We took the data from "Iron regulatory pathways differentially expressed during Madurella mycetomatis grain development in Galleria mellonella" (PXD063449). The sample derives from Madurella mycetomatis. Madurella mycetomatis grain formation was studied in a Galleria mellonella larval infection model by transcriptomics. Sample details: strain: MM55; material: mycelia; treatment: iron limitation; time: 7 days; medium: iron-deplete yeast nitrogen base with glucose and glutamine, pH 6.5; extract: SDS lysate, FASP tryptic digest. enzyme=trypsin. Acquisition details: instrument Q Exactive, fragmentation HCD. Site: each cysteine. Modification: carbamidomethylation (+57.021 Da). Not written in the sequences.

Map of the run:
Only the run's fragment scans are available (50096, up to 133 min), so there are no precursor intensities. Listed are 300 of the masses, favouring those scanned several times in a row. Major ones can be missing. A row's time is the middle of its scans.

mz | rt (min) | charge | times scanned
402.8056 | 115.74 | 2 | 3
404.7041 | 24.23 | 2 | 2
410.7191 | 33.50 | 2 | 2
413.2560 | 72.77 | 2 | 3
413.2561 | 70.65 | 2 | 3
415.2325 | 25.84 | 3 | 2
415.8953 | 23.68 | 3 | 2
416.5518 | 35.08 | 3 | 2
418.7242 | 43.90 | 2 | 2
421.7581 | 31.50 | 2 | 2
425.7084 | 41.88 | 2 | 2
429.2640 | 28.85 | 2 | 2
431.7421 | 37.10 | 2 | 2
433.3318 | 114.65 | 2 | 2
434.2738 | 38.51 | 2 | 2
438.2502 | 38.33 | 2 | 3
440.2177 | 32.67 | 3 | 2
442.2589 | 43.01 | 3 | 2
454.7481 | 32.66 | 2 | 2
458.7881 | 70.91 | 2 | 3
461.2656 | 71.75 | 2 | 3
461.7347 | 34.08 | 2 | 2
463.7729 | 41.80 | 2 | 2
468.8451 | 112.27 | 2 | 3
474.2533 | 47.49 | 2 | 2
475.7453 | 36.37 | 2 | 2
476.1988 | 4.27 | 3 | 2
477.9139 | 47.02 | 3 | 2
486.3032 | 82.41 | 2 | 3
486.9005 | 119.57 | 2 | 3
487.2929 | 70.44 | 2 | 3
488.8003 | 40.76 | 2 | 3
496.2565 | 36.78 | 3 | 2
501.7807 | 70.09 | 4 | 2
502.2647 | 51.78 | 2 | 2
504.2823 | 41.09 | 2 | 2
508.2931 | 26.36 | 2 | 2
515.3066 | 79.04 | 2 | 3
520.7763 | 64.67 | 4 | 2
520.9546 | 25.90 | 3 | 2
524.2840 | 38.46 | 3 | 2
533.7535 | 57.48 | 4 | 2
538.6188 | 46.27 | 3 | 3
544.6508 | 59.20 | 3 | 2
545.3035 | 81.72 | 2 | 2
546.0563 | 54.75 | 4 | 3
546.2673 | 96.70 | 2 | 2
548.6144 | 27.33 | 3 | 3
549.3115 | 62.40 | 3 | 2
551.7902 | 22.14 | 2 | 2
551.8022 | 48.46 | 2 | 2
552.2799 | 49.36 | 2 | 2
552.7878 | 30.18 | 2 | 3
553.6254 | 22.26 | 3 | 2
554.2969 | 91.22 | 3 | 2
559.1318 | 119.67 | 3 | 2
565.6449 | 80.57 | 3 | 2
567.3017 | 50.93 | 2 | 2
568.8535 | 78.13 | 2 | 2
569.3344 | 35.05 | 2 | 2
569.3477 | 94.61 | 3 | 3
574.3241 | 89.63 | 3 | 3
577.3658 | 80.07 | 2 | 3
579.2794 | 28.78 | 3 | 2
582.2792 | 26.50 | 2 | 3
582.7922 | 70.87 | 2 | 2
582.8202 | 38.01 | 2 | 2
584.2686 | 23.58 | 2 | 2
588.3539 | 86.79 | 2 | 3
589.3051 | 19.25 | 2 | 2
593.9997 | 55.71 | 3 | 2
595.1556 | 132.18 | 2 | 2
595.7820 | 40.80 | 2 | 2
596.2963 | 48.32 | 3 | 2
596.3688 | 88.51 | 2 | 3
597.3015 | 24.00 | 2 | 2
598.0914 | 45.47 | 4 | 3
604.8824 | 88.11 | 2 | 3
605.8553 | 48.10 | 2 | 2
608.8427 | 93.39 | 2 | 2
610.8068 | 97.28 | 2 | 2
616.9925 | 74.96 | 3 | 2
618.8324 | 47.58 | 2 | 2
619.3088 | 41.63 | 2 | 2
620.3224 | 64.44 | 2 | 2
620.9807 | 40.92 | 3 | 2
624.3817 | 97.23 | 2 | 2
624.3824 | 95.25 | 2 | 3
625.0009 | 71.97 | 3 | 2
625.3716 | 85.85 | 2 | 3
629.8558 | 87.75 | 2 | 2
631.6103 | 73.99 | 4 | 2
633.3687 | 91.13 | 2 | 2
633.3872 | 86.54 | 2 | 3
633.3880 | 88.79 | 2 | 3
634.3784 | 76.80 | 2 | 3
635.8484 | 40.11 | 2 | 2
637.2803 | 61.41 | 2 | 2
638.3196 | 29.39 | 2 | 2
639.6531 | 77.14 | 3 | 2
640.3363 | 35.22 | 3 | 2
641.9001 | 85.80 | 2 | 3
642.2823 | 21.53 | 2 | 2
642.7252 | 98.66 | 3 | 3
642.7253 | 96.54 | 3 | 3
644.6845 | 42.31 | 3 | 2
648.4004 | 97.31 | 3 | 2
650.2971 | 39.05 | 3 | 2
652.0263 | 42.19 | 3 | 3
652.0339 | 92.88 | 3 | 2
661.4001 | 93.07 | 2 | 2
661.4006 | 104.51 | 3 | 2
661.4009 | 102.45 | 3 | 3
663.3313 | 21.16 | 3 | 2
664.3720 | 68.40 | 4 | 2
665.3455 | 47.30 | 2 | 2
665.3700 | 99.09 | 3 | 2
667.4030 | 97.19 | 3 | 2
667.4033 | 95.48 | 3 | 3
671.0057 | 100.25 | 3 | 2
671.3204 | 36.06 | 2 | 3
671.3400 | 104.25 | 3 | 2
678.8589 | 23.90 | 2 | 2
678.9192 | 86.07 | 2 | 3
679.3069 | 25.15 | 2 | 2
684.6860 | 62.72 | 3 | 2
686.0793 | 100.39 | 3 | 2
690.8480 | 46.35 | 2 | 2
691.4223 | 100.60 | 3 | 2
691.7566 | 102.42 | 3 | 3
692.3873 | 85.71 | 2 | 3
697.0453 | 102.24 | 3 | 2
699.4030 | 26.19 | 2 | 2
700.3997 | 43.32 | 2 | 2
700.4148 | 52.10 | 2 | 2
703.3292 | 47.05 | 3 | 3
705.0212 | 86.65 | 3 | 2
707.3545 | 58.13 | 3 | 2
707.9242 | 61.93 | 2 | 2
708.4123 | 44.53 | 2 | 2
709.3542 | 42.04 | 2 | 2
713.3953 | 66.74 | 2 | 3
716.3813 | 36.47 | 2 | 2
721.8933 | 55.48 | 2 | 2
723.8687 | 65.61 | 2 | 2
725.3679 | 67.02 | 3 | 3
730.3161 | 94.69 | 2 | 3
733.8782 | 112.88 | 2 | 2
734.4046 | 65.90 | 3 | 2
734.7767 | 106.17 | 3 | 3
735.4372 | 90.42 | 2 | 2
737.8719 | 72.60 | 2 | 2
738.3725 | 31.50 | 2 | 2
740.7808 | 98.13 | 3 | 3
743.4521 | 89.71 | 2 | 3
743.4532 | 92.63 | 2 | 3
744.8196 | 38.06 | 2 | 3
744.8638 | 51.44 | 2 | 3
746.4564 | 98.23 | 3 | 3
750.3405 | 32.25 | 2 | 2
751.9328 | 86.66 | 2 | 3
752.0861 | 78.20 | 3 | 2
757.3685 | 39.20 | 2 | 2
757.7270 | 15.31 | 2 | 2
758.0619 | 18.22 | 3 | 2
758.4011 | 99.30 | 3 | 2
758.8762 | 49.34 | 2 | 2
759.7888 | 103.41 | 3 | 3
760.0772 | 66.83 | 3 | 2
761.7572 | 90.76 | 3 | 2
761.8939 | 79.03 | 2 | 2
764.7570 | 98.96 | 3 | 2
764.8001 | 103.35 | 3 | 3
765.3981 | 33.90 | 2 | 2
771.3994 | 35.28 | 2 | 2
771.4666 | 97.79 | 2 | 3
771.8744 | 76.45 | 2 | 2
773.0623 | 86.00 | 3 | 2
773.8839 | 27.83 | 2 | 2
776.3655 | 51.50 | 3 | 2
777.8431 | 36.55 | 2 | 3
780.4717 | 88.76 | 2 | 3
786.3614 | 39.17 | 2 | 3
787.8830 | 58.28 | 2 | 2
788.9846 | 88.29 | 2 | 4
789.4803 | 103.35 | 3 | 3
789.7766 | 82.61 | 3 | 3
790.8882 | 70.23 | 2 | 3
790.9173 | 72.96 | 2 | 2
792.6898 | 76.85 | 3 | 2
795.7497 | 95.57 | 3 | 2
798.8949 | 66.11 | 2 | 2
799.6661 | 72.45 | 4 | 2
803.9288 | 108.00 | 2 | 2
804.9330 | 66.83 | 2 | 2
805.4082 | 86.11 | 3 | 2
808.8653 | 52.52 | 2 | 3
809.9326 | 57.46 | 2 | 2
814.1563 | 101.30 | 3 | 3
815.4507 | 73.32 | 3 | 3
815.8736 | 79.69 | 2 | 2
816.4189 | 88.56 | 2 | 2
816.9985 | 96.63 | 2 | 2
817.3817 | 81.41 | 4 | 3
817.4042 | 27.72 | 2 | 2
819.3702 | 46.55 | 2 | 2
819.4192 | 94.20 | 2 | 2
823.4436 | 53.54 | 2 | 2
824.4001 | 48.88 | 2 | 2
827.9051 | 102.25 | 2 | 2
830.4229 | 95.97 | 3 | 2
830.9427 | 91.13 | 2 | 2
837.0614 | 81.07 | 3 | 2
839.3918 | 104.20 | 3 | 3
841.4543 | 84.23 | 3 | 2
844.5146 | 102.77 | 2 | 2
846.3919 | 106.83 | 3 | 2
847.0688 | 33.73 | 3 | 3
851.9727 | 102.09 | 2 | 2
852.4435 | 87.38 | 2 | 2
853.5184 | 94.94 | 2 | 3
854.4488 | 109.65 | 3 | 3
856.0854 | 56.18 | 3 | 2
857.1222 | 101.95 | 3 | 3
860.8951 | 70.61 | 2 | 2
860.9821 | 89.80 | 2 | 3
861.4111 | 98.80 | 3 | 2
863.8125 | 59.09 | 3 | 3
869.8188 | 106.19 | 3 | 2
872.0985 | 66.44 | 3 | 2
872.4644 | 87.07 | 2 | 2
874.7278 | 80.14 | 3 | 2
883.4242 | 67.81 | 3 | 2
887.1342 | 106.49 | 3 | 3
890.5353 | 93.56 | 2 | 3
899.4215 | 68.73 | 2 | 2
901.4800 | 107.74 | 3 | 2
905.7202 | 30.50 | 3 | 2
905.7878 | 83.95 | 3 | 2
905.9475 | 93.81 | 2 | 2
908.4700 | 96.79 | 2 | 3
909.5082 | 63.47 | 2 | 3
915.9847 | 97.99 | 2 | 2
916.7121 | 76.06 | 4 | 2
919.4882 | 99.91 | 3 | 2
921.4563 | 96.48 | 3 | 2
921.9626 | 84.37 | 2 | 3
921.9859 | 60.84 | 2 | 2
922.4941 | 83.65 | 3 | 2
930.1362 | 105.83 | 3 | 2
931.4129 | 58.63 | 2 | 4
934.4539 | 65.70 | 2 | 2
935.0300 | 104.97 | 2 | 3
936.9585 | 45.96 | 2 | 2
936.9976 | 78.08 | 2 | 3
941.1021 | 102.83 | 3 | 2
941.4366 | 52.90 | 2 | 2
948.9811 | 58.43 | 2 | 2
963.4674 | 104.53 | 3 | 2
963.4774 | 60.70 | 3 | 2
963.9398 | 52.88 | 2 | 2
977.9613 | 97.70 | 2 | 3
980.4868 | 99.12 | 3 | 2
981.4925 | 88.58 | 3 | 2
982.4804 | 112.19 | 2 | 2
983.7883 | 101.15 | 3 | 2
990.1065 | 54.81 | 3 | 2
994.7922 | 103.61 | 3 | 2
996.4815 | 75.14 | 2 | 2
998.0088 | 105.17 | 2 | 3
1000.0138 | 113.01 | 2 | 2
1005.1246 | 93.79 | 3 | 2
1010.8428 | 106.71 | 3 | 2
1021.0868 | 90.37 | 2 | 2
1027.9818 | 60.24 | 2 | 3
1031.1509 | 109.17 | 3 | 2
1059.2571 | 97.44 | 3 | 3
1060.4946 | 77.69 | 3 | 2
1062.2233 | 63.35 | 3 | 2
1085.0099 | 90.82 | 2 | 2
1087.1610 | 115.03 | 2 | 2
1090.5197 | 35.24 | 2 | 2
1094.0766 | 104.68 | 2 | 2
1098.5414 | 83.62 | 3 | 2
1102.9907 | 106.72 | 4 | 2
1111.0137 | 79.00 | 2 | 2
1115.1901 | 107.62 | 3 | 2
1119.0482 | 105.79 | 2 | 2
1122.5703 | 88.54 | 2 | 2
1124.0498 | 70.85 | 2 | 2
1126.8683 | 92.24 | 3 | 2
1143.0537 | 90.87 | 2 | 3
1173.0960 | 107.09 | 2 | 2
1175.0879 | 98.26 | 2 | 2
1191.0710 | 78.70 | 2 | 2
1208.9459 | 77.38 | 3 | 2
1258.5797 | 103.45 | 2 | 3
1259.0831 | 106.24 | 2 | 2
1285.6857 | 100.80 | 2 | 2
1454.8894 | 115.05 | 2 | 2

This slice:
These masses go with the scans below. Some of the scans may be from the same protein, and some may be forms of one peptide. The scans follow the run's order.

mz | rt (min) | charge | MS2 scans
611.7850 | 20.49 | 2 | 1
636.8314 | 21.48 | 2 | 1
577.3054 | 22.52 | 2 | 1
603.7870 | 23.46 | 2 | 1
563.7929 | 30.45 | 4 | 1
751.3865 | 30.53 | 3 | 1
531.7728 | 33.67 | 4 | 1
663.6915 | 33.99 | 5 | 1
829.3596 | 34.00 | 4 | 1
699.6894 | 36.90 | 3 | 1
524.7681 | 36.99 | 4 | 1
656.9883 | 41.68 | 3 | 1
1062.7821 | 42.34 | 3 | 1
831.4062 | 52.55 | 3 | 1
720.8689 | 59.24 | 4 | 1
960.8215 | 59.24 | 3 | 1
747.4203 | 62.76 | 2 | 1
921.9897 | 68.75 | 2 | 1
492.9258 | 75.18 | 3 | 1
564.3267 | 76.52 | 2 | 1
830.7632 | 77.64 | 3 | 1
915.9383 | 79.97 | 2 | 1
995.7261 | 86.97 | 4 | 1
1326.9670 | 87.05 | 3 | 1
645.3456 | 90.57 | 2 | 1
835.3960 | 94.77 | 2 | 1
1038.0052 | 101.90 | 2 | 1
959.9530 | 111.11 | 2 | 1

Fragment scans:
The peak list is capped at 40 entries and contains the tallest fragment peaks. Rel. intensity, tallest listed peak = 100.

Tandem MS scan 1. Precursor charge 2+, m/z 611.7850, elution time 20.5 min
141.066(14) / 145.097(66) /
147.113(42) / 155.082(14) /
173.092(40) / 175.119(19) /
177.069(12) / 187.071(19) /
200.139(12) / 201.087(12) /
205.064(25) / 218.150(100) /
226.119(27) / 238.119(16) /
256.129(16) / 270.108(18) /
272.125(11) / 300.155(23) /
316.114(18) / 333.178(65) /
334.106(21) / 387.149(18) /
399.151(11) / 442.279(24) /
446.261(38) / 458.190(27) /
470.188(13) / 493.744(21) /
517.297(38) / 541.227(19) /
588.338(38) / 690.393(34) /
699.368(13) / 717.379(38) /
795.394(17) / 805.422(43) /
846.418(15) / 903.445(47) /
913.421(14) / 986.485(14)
Candidate sequences: {"TAM[+15.9949]GEEAAIDAK": "99%"}
Source protein: Eukaryotic translation initiation factor 5A (MMYC01_200970, A0A175WEQ5)
Assignments: 145.097 a2, 147.113 y1, 155.082 b2-18, 173.092 b2, 177.069 internal-M[+15.9949]G-28, 187.071 internal-GE, 200.139 y2-18, 201.087 internal-EA, 205.064 internal-M[+15.9949]G, 218.150 y2, 256.129 b3-64, 272.125 internal-EAA, 300.155 internal-AID, 316.114 internal-GEE, 333.178 y3, 334.106 internal-M[+15.9949]GE, 387.149 internal-GEEA, 446.261 y4, 517.297 y5, 588.338 y6, 699.368 y7-18, 717.379 y7, 846.418 y8, 903.445 y9, 986.485 y10-64

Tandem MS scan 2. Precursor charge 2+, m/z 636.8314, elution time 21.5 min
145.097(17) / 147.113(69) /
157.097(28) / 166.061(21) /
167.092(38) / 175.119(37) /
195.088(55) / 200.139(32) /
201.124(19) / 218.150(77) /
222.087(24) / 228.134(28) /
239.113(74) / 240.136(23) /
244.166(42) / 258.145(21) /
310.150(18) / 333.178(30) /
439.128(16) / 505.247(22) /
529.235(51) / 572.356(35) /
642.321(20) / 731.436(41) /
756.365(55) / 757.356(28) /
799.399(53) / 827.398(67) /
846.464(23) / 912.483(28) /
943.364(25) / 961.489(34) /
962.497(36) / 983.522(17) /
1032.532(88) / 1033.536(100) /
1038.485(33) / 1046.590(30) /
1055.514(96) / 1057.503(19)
Candidate sequences: {"RDQELNALDAK": "99%"}
Source protein: Coiled-coil domain-containing protein 47 (MMYC01_203123, A0A175W7P7)
Assignments: 147.113 y1, 200.139 y2-18, 201.124 y2-17, 218.150 y2, 333.178 y3, 529.235 b4, 642.321 b5, 756.365 b6, 827.398 b7, 983.522 y9-18, 1038.485 b9-17, 1055.514 b9

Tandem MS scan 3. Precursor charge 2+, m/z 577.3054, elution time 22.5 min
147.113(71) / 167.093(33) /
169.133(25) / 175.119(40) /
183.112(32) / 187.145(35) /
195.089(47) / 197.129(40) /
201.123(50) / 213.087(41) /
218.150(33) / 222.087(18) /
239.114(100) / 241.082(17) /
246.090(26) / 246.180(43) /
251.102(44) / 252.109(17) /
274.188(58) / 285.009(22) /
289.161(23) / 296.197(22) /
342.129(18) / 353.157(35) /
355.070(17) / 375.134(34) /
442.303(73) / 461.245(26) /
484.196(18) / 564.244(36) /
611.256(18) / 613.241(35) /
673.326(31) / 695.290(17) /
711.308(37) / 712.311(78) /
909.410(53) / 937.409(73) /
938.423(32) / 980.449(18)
Candidate sequences: {"THNMEVPVVK": "99%"}
Source protein: Eukaryotic translation initiation factor 5A (MMYC01_200970, A0A175WEQ5)
Assignments: 147.113 y1, 239.114 b2, 246.180 y2, 296.197 internal-VPV, 353.157 b3, 375.134 internal-NME, 442.303 y4, 484.196 b4, 613.241 b5, 712.311 b6

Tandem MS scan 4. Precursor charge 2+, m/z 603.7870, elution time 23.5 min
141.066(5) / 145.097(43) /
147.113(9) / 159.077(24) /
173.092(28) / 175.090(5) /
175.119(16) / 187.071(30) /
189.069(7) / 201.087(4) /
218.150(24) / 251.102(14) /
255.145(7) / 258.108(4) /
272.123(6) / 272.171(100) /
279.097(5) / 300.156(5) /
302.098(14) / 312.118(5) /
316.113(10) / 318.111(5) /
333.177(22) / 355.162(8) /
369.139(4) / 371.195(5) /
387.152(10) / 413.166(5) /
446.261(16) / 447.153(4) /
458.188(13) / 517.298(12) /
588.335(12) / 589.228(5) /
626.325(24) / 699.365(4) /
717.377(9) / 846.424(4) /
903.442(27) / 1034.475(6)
Against scan 1, this peptide measures about 16.00 Da lighter. Recurring here: scan 1's y2, y3, y4, y5, y6, y7, y8 and y9.
Candidate sequences: {"TAMGEEAAIDAK": "99%"}
Source protein: Eukaryotic translation initiation factor 5A (MMYC01_200970, A0A175WEQ5)
Assignments: 145.097 a2, 147.113 y1, 173.092 b2, 218.150 y2, 272.123 internal-EAA, 300.156 internal-AID, 316.113 internal-GEE, 318.111 internal-MGE, 333.177 y3, 371.195 internal-AAID, 387.152 internal-GEEA, 446.261 y4, 447.153 internal-MGEE, 517.298 y5, 588.335 y6, 699.365 y7-18, 717.377 y7, 846.424 y8, 903.442 y9, 1034.475 y10

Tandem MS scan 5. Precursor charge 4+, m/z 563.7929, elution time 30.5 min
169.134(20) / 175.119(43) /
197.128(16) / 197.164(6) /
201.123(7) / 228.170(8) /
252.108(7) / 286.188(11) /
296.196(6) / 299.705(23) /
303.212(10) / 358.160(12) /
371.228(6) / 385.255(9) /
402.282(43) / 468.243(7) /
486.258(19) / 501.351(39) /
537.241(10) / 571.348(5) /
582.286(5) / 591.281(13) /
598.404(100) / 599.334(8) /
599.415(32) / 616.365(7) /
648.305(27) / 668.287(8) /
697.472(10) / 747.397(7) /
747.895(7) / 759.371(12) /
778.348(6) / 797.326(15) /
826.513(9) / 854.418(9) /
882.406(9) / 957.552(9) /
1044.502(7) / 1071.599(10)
Candidate sequences: {"KLEDLCPSTHNMEVPVVKR": "99%"}
Source protein: Eukaryotic translation initiation factor 5A (MMYC01_200970, A0A175WEQ5)
Assignments: 169.134 internal-VP-28, 175.119 y1, 197.128 internal-VP, 228.170 internal-VK, 252.108 internal-HN, 286.188 y2-17, 296.196 internal-VPV, 299.705 y5^2, 303.212 y2, 358.160 internal-LED, 371.228 b3, 385.255 y3-17, 402.282 y3, 468.243 b4-18, 486.258 b4, 501.351 y4, 537.241 internal-PSTHN, 571.348 a5, 591.281 b10^2, 598.404 y5, 599.334 b5, 648.305 b11^2, 697.472 y6, 747.397 y13^2, 747.895 y13^2 M+1, 759.371 b6, 778.348 b13^2, 826.513 y7, 957.552 y8, 1044.502 b9, 1071.599 y9

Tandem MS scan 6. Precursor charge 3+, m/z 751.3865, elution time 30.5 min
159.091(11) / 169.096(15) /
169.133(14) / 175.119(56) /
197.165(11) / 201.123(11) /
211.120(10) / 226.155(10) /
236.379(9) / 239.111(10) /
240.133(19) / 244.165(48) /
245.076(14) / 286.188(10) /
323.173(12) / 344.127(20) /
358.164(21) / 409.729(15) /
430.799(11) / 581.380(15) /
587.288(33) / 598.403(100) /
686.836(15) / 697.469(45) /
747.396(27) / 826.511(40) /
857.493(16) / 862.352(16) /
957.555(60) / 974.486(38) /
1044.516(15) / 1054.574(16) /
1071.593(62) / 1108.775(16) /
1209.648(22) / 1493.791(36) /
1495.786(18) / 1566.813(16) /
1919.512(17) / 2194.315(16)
Same neutral mass as scan 5, at another charge and at about the same time. The peaks in common include that scan's b9, y1, y5, y6, y7, y8, y9 and y13^2.
Candidate sequences: {"KLEDLCPSTHNMEVPVVKR": "90%"}
Source protein: Eukaryotic translation initiation factor 5A (MMYC01_200970, A0A175WEQ5)
Assignments: 175.119 y1, 211.120 internal-TH-28, 239.111 internal-TH, 245.076 internal-ED, 286.188 y2-17, 581.380 y5-17, 598.403 y5, 697.469 y6, 747.396 y13^2, 826.511 y7, 957.555 y8, 1044.516 b9, 1054.574 y9-17, 1071.593 y9, 1493.791 y13

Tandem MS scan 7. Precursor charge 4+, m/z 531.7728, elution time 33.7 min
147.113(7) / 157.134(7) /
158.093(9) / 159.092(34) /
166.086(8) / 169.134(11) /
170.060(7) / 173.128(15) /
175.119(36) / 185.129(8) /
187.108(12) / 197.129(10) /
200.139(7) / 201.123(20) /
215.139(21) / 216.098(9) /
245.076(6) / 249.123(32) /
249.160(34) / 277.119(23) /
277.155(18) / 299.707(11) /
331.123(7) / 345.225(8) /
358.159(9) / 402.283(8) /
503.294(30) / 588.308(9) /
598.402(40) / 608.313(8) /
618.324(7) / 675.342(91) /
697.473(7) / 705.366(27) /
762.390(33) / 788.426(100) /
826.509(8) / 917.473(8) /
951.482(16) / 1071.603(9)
Compared with scan 6, the neutral mass is about 128.08 Da lighter. The peaks in common include that scan's y1, y5, y6, y7 and y9.
Candidate sequences: {"LEDLCPSTHNMEVPVVKR": "90%"}
Source protein: Eukaryotic translation initiation factor 5A (MMYC01_200970, A0A175WEQ5)
Assignments: 158.093 y1-17, 175.119 y1, 200.139 y5^3, 215.139 a2, 299.707 y5^2, 358.159 b3, 402.283 y3, 598.402 y5, 697.473 y6, 826.509 y7, 1071.603 y9

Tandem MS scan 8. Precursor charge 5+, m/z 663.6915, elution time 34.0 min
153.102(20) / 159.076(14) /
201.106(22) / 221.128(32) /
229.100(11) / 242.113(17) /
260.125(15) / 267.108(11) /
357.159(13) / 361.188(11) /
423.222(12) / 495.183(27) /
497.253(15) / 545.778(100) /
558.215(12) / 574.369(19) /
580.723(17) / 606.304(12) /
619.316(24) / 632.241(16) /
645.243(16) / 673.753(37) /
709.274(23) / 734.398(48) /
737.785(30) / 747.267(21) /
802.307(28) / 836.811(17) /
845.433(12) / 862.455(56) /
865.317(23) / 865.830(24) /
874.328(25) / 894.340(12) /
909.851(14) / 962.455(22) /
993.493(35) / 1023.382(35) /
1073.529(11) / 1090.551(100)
Candidate sequences: {"[+42.0106]-ADEHHDFEHEGAGESGASATFPMQCSALRK": "99%"}
Source protein: Eukaryotic translation initiation factor 5A (MMYC01_200970, A0A175WEQ5)
Assignments: 159.076 internal-AS, 201.106 internal-PM-28, 229.100 internal-PM, 242.113 internal-SAT-18, 260.125 internal-SAT, 267.108 internal-EH, 357.159 internal-PMQ, 423.222 y7-17^2, 495.183 b4, 497.253 y8^2, 545.778 y9^2, 574.369 y5, 580.723 b9^2, 619.316 y10^2, 632.241 b5, 645.243 b10^2, 673.753 b11^2, 709.274 b12^2, 734.398 y6, 737.785 b13^2, 747.267 b6, 802.307 b14^2, 836.811 b15-18^2, 845.433 y7-17, 862.455 y7, 874.328 b16^2, 894.340 b7, 909.851 b17^2, 993.493 y8, 1023.382 b8, 1073.529 y9-17, 1090.551 y9

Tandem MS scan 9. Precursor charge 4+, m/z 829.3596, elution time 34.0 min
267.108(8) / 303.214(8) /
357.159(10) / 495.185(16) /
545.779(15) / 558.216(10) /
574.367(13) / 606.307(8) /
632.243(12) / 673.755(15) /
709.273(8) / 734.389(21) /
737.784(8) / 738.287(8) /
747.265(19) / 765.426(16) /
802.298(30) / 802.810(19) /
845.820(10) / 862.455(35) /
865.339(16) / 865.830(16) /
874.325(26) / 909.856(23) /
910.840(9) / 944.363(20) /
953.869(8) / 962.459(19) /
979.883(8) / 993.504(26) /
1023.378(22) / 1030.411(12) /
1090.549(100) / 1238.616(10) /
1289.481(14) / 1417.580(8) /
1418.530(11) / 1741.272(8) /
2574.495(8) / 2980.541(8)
Same neutral mass as scan 8, at another charge and at about the same time. The peaks in common include scan 8's b14^2, b16^2, b17^2, y5, y7, y8, y9 and y9^2.
Candidate sequences: {"[+42.0106]-ADEHHDFEHEGAGESGASATFPMQCSALRK": "99%"}
Source protein: Eukaryotic translation initiation factor 5A (MMYC01_200970, A0A175WEQ5)
Assignments: 267.108 internal-EH, 303.214 y2, 357.159 internal-PMQ, 495.185 b4, 545.779 y9^2, 574.367 y5, 632.243 b5, 673.755 b11^2, 709.273 b12^2, 737.784 b13^2, 738.287 b13^2 M+1, 747.265 b6, 802.298 b14^2, 845.820 b15^2, 862.455 y7, 874.325 b16^2, 909.856 b17^2, 944.363 b18-18^2, 979.883 b19-18^2, 993.504 y8, 1023.378 b8, 1030.411 b20-18^2, 1090.549 y9, 1289.481 b10

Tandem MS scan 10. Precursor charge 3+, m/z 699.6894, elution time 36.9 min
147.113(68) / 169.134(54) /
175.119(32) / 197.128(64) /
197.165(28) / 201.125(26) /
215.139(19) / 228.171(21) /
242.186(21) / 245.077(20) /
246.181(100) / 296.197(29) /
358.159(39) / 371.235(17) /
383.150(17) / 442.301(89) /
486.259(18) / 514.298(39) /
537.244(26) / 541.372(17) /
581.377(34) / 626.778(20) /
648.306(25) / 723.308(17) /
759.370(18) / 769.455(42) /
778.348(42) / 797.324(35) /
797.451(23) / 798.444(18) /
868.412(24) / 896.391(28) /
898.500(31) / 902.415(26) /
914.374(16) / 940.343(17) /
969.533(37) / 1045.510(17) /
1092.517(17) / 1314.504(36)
Candidate sequences: {"KLEDLCPSTHNMEVPVVK at M+1": "99%"}
Source protein: Eukaryotic translation initiation factor 5A (MMYC01_200970, A0A175WEQ5)
Assignments: 147.113 y1, 228.171 y2-18, 242.186 b2, 246.181 y2, 296.197 internal-VPV, 358.159 internal-LED, 383.150 internal-HNM, 442.301 y4, 486.259 b4, 537.244 internal-PSTHN, 541.372 y5, 648.306 b11^2, 759.370 b6, 778.348 b13^2

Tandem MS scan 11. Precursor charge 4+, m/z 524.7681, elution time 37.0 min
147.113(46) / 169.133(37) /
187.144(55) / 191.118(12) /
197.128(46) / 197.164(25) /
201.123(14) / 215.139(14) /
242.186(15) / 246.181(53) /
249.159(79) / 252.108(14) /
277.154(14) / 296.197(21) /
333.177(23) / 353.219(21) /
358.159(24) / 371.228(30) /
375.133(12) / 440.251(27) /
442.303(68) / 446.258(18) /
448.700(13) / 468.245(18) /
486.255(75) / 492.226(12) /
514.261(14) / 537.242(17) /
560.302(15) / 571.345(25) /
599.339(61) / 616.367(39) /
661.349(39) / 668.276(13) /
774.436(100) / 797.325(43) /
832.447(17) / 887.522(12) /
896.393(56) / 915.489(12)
Against scan 5, the neutral mass is about 156.10 Da lighter. Shared peaks include that scan's b3, b4 and b5. Moved by the same mass: scan 5's y2 to 147.113 (y1 here), y3 to 246.181 (y2 here), y5 to 442.303 (y4 here), y9 to 915.489 (y8 here).
Candidate sequences: {"KLEDLCPSTHNMEVPVVK": "90%"}
Source protein: Eukaryotic translation initiation factor 5A (MMYC01_200970, A0A175WEQ5)
Assignments: 147.113 y1, 242.186 b2, 246.181 y2, 296.197 internal-VPV, 353.219 b3-18, 358.159 internal-LED, 371.228 b3, 375.133 internal-NME, 442.303 y4, 468.245 b4-18, 486.255 b4, 537.242 internal-PSTHN, 571.345 a5, 599.339 b5, 915.489 y8

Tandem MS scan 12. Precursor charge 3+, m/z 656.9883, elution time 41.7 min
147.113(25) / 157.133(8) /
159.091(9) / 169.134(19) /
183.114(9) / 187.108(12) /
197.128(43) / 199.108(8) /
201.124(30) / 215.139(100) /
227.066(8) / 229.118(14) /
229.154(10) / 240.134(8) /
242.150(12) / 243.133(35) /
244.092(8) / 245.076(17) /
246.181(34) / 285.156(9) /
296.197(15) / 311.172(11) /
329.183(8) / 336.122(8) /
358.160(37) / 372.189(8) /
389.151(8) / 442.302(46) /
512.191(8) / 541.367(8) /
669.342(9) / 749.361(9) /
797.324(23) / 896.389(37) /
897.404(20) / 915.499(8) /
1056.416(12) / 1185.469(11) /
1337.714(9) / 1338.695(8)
Candidate sequences: {"LEDLCPSTHNMEVPVVK at M+1": "99%"}
Source protein: Eukaryotic translation initiation factor 5A (MMYC01_200970, A0A175WEQ5)
Assignments: 147.113 y1, 169.134 internal-VP-28, 197.128 internal-VP, 201.124 internal-DL-28, 215.139 a2, 227.066 internal-ED-18, 229.118 internal-DL, 229.154 y2-17, 243.133 b2, 245.076 internal-ED, 246.181 y2, 296.197 internal-VPV, 358.160 b3, 389.151 internal-DLC, 442.302 y4, 512.191 internal-HNME, 541.367 y5, 669.342 y12^2, 749.361 y13^2, 915.499 y8

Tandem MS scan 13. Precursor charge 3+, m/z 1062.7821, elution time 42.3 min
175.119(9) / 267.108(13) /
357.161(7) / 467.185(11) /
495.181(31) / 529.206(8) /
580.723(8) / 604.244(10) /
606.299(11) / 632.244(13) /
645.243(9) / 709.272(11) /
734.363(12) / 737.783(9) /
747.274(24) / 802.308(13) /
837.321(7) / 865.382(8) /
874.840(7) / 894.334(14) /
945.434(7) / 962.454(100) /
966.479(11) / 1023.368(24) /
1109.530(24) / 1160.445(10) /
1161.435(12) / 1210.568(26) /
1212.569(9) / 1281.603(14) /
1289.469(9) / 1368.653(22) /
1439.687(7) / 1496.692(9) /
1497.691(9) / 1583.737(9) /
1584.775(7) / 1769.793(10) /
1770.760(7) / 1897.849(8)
Against scan 9, this peptide measures about 128.08 Da lighter. Shared peaks include scan 9's b4, b5, b6, b8, b10, b12^2, b13^2 and b14^2. Moved by the same mass: scan 9's y7 to 734.363 (y6 here), y9 to 962.454 (y8 here).
Candidate sequences: {"[+42.0106]-ADEHHDFEHEGAGESGASATFPMQCSALR": "99%"}
Source protein: Eukaryotic translation initiation factor 5A (MMYC01_200970, A0A175WEQ5)
Assignments: 175.119 y1, 267.108 internal-EH, 357.161 internal-PMQ, 467.185 a4, 495.181 b4, 529.206 internal-HDFE, 580.723 b9^2, 604.244 a5, 606.299 y5, 632.244 b5, 645.243 b10^2, 709.272 b12^2, 734.363 y6, 737.783 b13^2, 747.274 b6, 802.308 b14^2, 894.334 b7, 945.434 y8-17, 962.454 y8, 1023.368 b8, 1109.530 y9, 1160.445 b9, 1210.568 y10, 1281.603 y11, 1289.469 b10, 1368.653 y12, 1439.687 y13, 1496.692 y14, 1497.691 y14 M+1, 1583.737 y15, 1769.793 y17, 1897.849 y19

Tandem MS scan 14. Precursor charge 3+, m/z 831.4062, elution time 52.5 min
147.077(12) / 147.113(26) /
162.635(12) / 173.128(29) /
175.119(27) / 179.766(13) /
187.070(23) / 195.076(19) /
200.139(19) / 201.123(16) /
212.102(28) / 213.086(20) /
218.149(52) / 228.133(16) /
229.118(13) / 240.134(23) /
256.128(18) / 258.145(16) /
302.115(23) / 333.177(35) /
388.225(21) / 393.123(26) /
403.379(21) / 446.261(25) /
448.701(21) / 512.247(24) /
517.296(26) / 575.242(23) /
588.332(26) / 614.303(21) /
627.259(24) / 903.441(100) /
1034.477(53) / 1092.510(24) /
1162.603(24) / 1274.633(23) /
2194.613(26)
Relative to scan 4, the neutral mass is about 1285.64 Da heavier. The peaks in common include scan 4's y1, y2, y3, y4, y5, y6, y9 and y10.
Candidate sequences: {"EEEKETLVTVQTAMGEEAAIDAK": "90%"}
Source protein: Eukaryotic translation initiation factor 5A (MMYC01_200970, A0A175WEQ5)
Assignments: 147.113 y1, 187.070 internal-GE, 200.139 y2-18, 201.123 y2-17, 218.149 y2, 228.133 internal-VQ, 229.118 internal-ID, 240.134 internal-EK-18, 258.145 internal-EK, 333.177 y3, 446.261 y4, 517.296 y5, 588.332 y6, 627.259 b5-18, 903.441 y9, 1034.477 y10

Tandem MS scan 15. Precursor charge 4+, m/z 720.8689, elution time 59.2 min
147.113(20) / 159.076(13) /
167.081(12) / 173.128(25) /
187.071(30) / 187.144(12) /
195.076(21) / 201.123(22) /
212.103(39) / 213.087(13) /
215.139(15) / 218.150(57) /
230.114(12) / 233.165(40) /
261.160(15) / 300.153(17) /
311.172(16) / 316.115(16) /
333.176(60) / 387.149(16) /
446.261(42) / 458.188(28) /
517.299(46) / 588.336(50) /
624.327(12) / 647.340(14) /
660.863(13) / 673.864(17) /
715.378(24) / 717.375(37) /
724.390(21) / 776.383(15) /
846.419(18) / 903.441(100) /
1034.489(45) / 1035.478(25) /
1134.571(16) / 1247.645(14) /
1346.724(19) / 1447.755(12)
Compared with scan 14, the neutral mass is about 388.25 Da heavier. Shared peaks include scan 14's y1, y2, y3, y4, y5, y6, y9 and y10.
Candidate sequences: {"LFKEEEKETLVTVQTAMGEEAAIDAK": "99%"}
Source protein: Eukaryotic translation initiation factor 5A (MMYC01_200970, A0A175WEQ5)
Assignments: 147.113 y1, 159.076 internal-GE-28, 187.071 internal-GE, 187.144 internal-TL-28, 201.123 y2-17, 212.103 internal-QT-18, 215.139 internal-TL, 218.150 y2, 230.114 internal-QT, 233.165 a2, 261.160 b2, 300.153 internal-AID, 316.115 internal-GEE, 333.176 y3, 387.149 internal-GEEA, 446.261 y4, 517.299 y5, 588.336 y6, 624.327 b10^2, 647.340 b5, 673.864 b11^2, 715.378 b12-18^2, 717.375 y7, 724.390 b12^2, 776.383 b6, 846.419 y8, 903.441 y9, 1034.489 y10, 1134.571 b9, 1247.645 b10, 1346.724 b11, 1447.755 b12

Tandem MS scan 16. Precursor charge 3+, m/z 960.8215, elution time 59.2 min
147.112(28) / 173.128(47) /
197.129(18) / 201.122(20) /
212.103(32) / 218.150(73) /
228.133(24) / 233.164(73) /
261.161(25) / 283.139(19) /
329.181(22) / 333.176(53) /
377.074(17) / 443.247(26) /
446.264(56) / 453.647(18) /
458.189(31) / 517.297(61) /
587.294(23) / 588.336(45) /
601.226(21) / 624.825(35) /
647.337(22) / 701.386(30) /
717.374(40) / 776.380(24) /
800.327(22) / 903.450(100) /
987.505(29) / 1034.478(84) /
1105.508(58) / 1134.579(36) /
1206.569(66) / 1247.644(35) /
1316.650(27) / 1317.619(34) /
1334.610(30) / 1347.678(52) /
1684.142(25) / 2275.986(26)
The same neutral mass as scan 15, in a different charge state and at about the same time. Recurring here: scan 15's y2, y3, y4, y5, y6, y7, y9 and y10.
Candidate sequences: {"LFKEEEKETLVTVQTAMGEEAAIDAK": "99%"}
Source protein: Eukaryotic translation initiation factor 5A (MMYC01_200970, A0A175WEQ5)
Assignments: 147.112 y1, 201.122 y2-17, 218.150 y2, 228.133 internal-VQ, 233.164 a2, 261.161 b2, 329.181 internal-TVQ, 333.176 y3, 443.247 internal-ETLV, 446.264 y4, 517.297 y5, 588.336 y6, 647.337 b5, 717.374 y7, 776.380 b6, 903.450 y9, 1034.478 y10, 1105.508 y11, 1134.579 b9, 1206.569 y12, 1247.644 b10, 1317.619 y13-17, 1334.610 y13

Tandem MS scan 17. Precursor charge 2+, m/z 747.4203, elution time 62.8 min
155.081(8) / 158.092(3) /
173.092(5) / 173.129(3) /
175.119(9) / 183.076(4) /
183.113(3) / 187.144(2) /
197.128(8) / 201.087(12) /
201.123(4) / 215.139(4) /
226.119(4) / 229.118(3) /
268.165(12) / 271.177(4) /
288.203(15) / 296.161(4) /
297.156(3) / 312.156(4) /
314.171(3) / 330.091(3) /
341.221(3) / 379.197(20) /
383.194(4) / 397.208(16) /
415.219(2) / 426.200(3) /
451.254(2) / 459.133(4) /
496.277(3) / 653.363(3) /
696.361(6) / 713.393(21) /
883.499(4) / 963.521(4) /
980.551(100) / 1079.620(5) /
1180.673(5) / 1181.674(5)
Candidate sequences: {"EALTVPGLPGAAELR": "99%"}
Source protein: Coiled-coil domain-containing protein 47 (MMYC01_203123, A0A175W7P7)
Assignments: 155.081 internal-PG, 158.092 y1-17, 173.092 a2, 173.129 internal-TV-28, 175.119 y1, 183.076 b2-18, 183.113 internal-TV-18, 187.144 internal-LT-28, 197.128 internal-VP, 201.087 b2, 201.123 internal-TV, 215.139 internal-LT, 226.119 internal-PGA, 268.165 internal-PGL, 271.177 y2-17, 288.203 y2, 296.161 b3-18, 297.156 internal-PGAA, 314.171 b3, 397.208 b4-18, 415.219 b4, 426.200 internal-PGAAE, 496.277 b5-18, 696.361 y7-17, 713.393 y7, 883.499 y9, 963.521 y10-17, 980.551 y10, 1079.620 y11, 1180.673 y12, 1181.674 y12 M+1

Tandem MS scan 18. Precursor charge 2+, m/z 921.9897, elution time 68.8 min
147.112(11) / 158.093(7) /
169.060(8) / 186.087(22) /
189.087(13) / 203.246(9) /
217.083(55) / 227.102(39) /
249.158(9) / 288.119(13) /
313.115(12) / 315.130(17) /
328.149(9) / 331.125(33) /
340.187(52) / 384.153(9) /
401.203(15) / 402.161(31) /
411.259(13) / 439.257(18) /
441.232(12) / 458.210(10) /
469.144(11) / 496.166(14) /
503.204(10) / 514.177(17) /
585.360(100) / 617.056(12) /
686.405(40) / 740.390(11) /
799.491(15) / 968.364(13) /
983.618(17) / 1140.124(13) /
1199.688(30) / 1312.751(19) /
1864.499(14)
Candidate sequences: {"SENAEITDALLTPELVK": "99%"}
Source protein: Coiled-coil domain-containing protein 47 (MMYC01_203123, A0A175W7P7)
Assignments: 147.112 y1, 158.093 internal-NA-28, 186.087 internal-NA, 189.087 a2, 217.083 b2, 227.102 internal-PE, 288.119 internal-TDA, 313.115 b3-18, 315.130 internal-ENA, 328.149 internal-TPE, 331.125 b3, 340.187 internal-PEL, 384.153 b4-18, 401.203 internal-ITDA, 402.161 b4, 439.257 internal-PELV, 441.232 internal-LTPE, 514.177 b5-17, 585.360 y5, 686.405 y6, 799.491 y7, 983.618 y9, 1199.688 y11, 1312.751 y12

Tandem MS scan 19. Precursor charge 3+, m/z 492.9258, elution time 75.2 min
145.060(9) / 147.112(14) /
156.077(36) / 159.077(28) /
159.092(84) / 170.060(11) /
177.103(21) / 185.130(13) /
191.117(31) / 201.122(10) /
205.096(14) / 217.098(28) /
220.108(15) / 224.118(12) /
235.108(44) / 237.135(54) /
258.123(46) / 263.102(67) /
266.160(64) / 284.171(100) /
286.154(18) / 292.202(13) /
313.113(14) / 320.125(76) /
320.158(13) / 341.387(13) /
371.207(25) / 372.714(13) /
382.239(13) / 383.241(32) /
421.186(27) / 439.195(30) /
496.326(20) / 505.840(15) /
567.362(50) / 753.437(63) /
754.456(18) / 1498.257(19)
Candidate sequences: {"SAFDGFVWAIVHK": "99%"}
Source protein: Coiled-coil domain-containing protein 47 (MMYC01_203123, A0A175W7P7)
Assignments: 147.112 y1, 159.077 b2, 159.092 immonium W, 266.160 y2-18, 284.171 y2, 320.125 internal-FDG, 371.207 internal-WAI, 383.241 y3, 496.326 y4, 567.362 y5, 753.437 y6

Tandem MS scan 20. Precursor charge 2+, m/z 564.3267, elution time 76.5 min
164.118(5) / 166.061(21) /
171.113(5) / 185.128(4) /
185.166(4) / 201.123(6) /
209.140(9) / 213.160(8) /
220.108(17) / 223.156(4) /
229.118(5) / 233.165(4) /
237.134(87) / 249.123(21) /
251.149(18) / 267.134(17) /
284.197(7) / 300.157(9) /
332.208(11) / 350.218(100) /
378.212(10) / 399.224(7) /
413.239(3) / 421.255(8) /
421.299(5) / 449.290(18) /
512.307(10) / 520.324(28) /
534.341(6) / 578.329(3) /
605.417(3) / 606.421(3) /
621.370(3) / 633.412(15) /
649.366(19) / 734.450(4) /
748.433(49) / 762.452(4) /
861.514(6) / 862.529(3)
Candidate sequences: {"VHLVALDIFT": "99%"}
Source protein: Eukaryotic translation initiation factor 5A (MMYC01_200970, A0A175WEQ5)
Assignments: 171.113 internal-VA, 185.128 internal-AL, 185.166 internal-LV-28, 201.123 internal-LD-28, 209.140 a2, 213.160 internal-LV, 223.156 internal-HL-28, 229.118 internal-LD, 237.134 b2, 249.123 y2-18, 251.149 internal-HL, 267.134 y2, 284.197 internal-LVA, 300.157 internal-ALD, 332.208 b3-18, 350.218 b3, 399.224 internal-VALD, 413.239 internal-ALDI, 421.255 internal-HLVA, 449.290 b4, 520.324 b5, 633.412 b6, 748.433 b7, 861.514 b8

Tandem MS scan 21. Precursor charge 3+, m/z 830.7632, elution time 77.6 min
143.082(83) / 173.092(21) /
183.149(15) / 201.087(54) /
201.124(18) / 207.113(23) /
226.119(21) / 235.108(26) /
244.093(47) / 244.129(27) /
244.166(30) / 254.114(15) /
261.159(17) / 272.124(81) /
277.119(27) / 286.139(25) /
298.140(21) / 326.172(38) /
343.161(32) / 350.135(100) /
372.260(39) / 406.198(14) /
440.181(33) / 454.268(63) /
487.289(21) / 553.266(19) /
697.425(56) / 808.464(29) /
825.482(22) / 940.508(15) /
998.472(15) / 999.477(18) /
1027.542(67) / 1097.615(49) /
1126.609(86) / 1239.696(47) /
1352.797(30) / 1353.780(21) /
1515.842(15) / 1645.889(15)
Candidate sequences: {"AAEAAGDLFEYLIVSDQPIDKPK": "99%"}
Source protein: Coiled-coil domain-containing protein 47 (MMYC01_203123, A0A175W7P7)
Assignments: 143.082 b2, 173.092 internal-AE-28, 201.087 internal-AE, 226.119 internal-QP, 244.093 internal-DQ, 244.129 a3, 244.166 y2, 254.114 b3-18, 261.159 internal-LF, 272.124 b3, 277.119 internal-FE, 286.139 internal-GDL, 326.172 internal-PID, 343.161 b4, 372.260 y3, 406.198 internal-EYL, 440.181 internal-FEY, 454.268 internal-PIDK, 487.289 y4, 553.266 internal-LFEY, 697.425 y6, 808.464 y7-17, 825.482 y7, 940.508 y8, 1027.542 y9, 1126.609 y10, 1239.696 y11, 1515.842 y13

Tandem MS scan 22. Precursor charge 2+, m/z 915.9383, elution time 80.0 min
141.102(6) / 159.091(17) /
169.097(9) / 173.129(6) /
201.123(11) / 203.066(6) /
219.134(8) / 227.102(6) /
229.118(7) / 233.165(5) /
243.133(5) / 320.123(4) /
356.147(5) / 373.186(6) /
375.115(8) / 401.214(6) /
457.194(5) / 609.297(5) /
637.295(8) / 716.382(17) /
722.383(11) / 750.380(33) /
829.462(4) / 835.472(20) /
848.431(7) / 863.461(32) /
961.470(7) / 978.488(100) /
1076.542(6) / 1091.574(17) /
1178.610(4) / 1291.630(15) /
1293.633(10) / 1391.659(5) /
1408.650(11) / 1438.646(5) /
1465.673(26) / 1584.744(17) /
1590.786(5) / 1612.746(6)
Candidate sequences: {"RSEYTLIDISDDGFLS": "99%"}
Source protein: Eukaryotic translation initiation factor 5A (MMYC01_200970, A0A175WEQ5)
Assignments: 201.123 y2-18, 203.066 internal-SD, 219.134 y2, 229.118 internal-ID, 320.123 internal-DGF, 373.186 b3, 375.115 internal-SDDG, 609.297 a5, 637.295 b5, 722.383 a6, 750.380 b6, 835.472 a7, 863.461 b7, 961.470 b8-17, 978.488 b8, 1091.574 b9, 1178.610 b10, 1293.633 b11, 1408.650 b12, 1465.673 b13, 1612.746 b14

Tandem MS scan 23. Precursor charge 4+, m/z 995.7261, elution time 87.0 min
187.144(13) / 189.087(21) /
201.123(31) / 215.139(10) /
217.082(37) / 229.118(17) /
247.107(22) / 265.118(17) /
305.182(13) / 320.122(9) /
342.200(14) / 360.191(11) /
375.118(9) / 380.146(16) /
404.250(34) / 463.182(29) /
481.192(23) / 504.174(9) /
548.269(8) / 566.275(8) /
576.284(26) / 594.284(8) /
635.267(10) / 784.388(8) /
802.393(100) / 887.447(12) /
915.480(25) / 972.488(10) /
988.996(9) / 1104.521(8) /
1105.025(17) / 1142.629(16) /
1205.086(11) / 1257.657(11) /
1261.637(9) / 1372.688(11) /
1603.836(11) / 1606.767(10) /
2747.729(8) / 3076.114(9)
Candidate sequences: {"SEYTLIDISDDGFLSLMTSDGDTKDDVKLPEGDVGTK at M+3": "90%"}
Source protein: Eukaryotic translation initiation factor 5A (MMYC01_200970, A0A175WEQ5)
Assignments: 187.144 internal-TL-28, 189.087 a2, 201.123 internal-IS, 215.139 internal-TL, 217.082 b2, 229.118 internal-ID, 247.107 internal-YT-18, 265.118 internal-YT, 305.182 y3, 320.122 internal-DGF, 342.200 internal-LID, 380.146 b3, 404.250 y4, 463.182 b4-18, 481.192 b4, 594.284 b5, 784.388 y8-18, 802.393 y8, 887.447 y17^2, 915.480 y9, 1104.521 y21^2, 1105.025 y21^2 M+1, 1142.629 y11, 1257.657 y12, 1372.688 y13

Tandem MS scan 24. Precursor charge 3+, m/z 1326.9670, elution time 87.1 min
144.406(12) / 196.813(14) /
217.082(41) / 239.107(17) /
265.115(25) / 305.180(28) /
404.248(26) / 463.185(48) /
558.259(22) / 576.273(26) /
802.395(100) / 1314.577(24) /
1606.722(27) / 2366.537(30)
Candidate sequences: {"SEYTLIDISDDGFLSLMTSDGDTKDDVKLPEGDVGTK at M+2": "60%"}
Source protein: Eukaryotic translation initiation factor 5A (MMYC01_200970, A0A175WEQ5), if the peptide is right
Assignments: 217.082 b2, 305.180 y3, 404.248 y4, 463.185 b4-18, 576.273 b5-18, 802.395 y8

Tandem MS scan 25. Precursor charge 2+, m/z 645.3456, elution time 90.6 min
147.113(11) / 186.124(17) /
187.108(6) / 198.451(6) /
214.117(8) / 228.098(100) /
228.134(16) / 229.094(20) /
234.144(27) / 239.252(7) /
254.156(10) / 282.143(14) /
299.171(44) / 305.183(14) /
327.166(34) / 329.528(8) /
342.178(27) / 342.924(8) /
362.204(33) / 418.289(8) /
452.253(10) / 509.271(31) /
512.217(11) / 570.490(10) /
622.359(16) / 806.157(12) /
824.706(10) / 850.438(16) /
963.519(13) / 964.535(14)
Candidate sequences: {"[+42.0106]-ANVLNNLFGASK": "99%"}
Source protein: Coiled-coil domain-containing protein 47 (MMYC01_203123, A0A175W7P7)
Assignments: 147.113 y1, 186.124 internal-NV-28, 214.117 internal-NV, 228.098 b2, 228.134 internal-LN, 229.094 internal-NN, 234.144 y2, 299.171 a3, 305.183 y3, 327.166 b3, 342.178 internal-LNN, 362.204 y4, 509.271 y5, 622.359 y6, 850.438 y8, 963.519 y9

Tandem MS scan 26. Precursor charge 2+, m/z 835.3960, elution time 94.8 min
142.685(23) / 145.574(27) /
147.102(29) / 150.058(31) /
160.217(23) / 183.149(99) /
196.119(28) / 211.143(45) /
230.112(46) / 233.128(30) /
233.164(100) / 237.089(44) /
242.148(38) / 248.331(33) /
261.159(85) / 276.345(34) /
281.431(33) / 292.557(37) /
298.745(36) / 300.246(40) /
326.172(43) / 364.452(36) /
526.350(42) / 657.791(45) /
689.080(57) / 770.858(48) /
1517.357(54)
Candidate sequences: no peptide assigned

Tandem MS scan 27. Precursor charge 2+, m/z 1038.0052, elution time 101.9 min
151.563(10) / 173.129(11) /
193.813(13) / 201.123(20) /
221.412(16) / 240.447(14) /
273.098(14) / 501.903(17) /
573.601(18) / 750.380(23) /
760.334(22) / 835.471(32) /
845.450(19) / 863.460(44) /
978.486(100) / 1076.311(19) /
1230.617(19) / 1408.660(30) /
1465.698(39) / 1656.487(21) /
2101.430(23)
Relative to scan 22, the neutral mass is about 244.13 Da heavier. Recurring here: scan 22's b6, b7, b8, b12 and b13.
Candidate sequences: {"RSEYTLIDISDDGFLSLM": "90%"}
Source protein: Eukaryotic translation initiation factor 5A (MMYC01_200970, A0A175WEQ5)
Assignments: 173.129 internal-IS-28, 201.123 internal-IS, 750.380 b6, 835.471 a7, 845.450 b7-18, 863.460 b7, 978.486 b8, 1408.660 b12, 1465.698 b13

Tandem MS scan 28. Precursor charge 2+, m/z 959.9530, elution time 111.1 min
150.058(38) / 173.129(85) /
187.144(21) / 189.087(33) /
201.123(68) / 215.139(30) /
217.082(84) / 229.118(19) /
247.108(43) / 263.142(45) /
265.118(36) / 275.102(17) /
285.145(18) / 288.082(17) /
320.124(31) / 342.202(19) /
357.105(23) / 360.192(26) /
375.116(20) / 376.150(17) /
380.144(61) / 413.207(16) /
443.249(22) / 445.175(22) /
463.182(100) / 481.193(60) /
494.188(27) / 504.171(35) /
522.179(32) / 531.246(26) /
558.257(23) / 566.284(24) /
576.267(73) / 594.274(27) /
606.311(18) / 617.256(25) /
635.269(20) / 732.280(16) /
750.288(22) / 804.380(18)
Candidate sequences: {"SEYTLIDISDDGFLSLM": "90%"}
Source protein: Eukaryotic translation initiation factor 5A (MMYC01_200970, A0A175WEQ5)
Assignments: 150.058 y1, 189.087 a2, 217.082 b2, 263.142 y2, 288.082 internal-DDG, 320.124 internal-DGF, 342.202 internal-LID, 375.116 internal-SDDG, 380.144 b3, 443.249 internal-TLID, 463.182 b4-18, 481.193 b4, 566.284 a5, 576.267 b5-18, 594.274 b5, 804.380 b7-18

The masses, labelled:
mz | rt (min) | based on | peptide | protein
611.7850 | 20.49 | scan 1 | TAM[+15.9949]GEEAAIDAK | Eukaryotic translation initiation factor 5A (A0A175WEQ5)
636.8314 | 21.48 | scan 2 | RDQELNALDAK | Coiled-coil domain-containing protein 47 (A0A175W7P7)
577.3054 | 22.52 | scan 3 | THNMEVPVVK | Eukaryotic translation initiation factor 5A (A0A175WEQ5)
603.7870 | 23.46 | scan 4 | TAMGEEAAIDAK | Eukaryotic translation initiation factor 5A (A0A175WEQ5)
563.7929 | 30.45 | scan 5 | KLEDLCPSTHNMEVPVVKR | Eukaryotic translation initiation factor 5A (A0A175WEQ5)
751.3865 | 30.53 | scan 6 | KLEDLCPSTHNMEVPVVKR | Eukaryotic translation initiation factor 5A (A0A175WEQ5)
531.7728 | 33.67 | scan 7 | LEDLCPSTHNMEVPVVKR | Eukaryotic translation initiation factor 5A (A0A175WEQ5)
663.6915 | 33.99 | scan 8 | [+42.0106]-ADEHHDFEHEGAGESGASATFPMQCSALRK | Eukaryotic translation initiation factor 5A (A0A175WEQ5)
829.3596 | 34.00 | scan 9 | [+42.0106]-ADEHHDFEHEGAGESGASATFPMQCSALRK | Eukaryotic translation initiation factor 5A (A0A175WEQ5)
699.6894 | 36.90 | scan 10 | KLEDLCPSTHNMEVPVVK at M+1 | Eukaryotic translation initiation factor 5A (A0A175WEQ5)
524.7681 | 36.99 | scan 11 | KLEDLCPSTHNMEVPVVK | Eukaryotic translation initiation factor 5A (A0A175WEQ5)
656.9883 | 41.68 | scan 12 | LEDLCPSTHNMEVPVVK at M+1 | Eukaryotic translation initiation factor 5A (A0A175WEQ5)
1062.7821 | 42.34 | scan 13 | [+42.0106]-ADEHHDFEHEGAGESGASATFPMQCSALR | Eukaryotic translation initiation factor 5A (A0A175WEQ5)
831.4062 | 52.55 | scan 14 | EEEKETLVTVQTAMGEEAAIDAK | Eukaryotic translation initiation factor 5A (A0A175WEQ5)
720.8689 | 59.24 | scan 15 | LFKEEEKETLVTVQTAMGEEAAIDAK | Eukaryotic translation initiation factor 5A (A0A175WEQ5)
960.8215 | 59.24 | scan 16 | LFKEEEKETLVTVQTAMGEEAAIDAK | Eukaryotic translation initiation factor 5A (A0A175WEQ5)
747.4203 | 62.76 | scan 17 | EALTVPGLPGAAELR | Coiled-coil domain-containing protein 47 (A0A175W7P7)
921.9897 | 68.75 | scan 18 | SENAEITDALLTPELVK | Coiled-coil domain-containing protein 47 (A0A175W7P7)
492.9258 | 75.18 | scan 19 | SAFDGFVWAIVHK | Coiled-coil domain-containing protein 47 (A0A175W7P7)
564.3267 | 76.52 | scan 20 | VHLVALDIFT | Eukaryotic translation initiation factor 5A (A0A175WEQ5)
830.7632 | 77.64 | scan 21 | AAEAAGDLFEYLIVSDQPIDKPK | Coiled-coil domain-containing protein 47 (A0A175W7P7)
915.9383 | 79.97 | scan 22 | RSEYTLIDISDDGFLS | Eukaryotic translation initiation factor 5A (A0A175WEQ5)
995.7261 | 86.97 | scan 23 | SEYTLIDISDDGFLSLMTSDGDTKDDVKLPEGDVGTK at M+3 | Eukaryotic translation initiation factor 5A (A0A175WEQ5)
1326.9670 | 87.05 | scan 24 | SEYTLIDISDDGFLSLMTSDGDTKDDVKLPEGDVGTK at M+2 (uncertain) | Eukaryotic translation initiation factor 5A (A0A175WEQ5), if the peptide is right
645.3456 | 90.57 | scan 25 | [+42.0106]-ANVLNNLFGASK | Coiled-coil domain-containing protein 47 (A0A175W7P7)
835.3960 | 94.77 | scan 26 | no label | -
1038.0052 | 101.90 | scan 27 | RSEYTLIDISDDGFLSLM | Eukaryotic translation initiation factor 5A (A0A175WEQ5)
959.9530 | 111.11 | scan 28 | SEYTLIDISDDGFLSLM | Eukaryotic translation initiation factor 5A (A0A175WEQ5)

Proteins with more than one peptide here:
- Scans 1, 3, 4, 5, 6, 7, 8, 9, 10, 11, 12, 13, 14, 15, 16, 20, 22, 23, 27 and 28: 15 peptides of Eukaryotic translation initiation factor 5A (MMYC01_200970, A0A175WEQ5). These scans cover residues 2-31, 60-69, 72-127 and 131-156 of its 160 residues. Scan 24 may belong here too.
- Scans 2, 17, 18, 19, 21 and 25: 6 peptides of Coiled-coil domain-containing protein 47 (MMYC01_203123, A0A175W7P7). These scans cover residues 2-13, 220-234, 240-252, 284-323 and 412-422 of its 447 residues.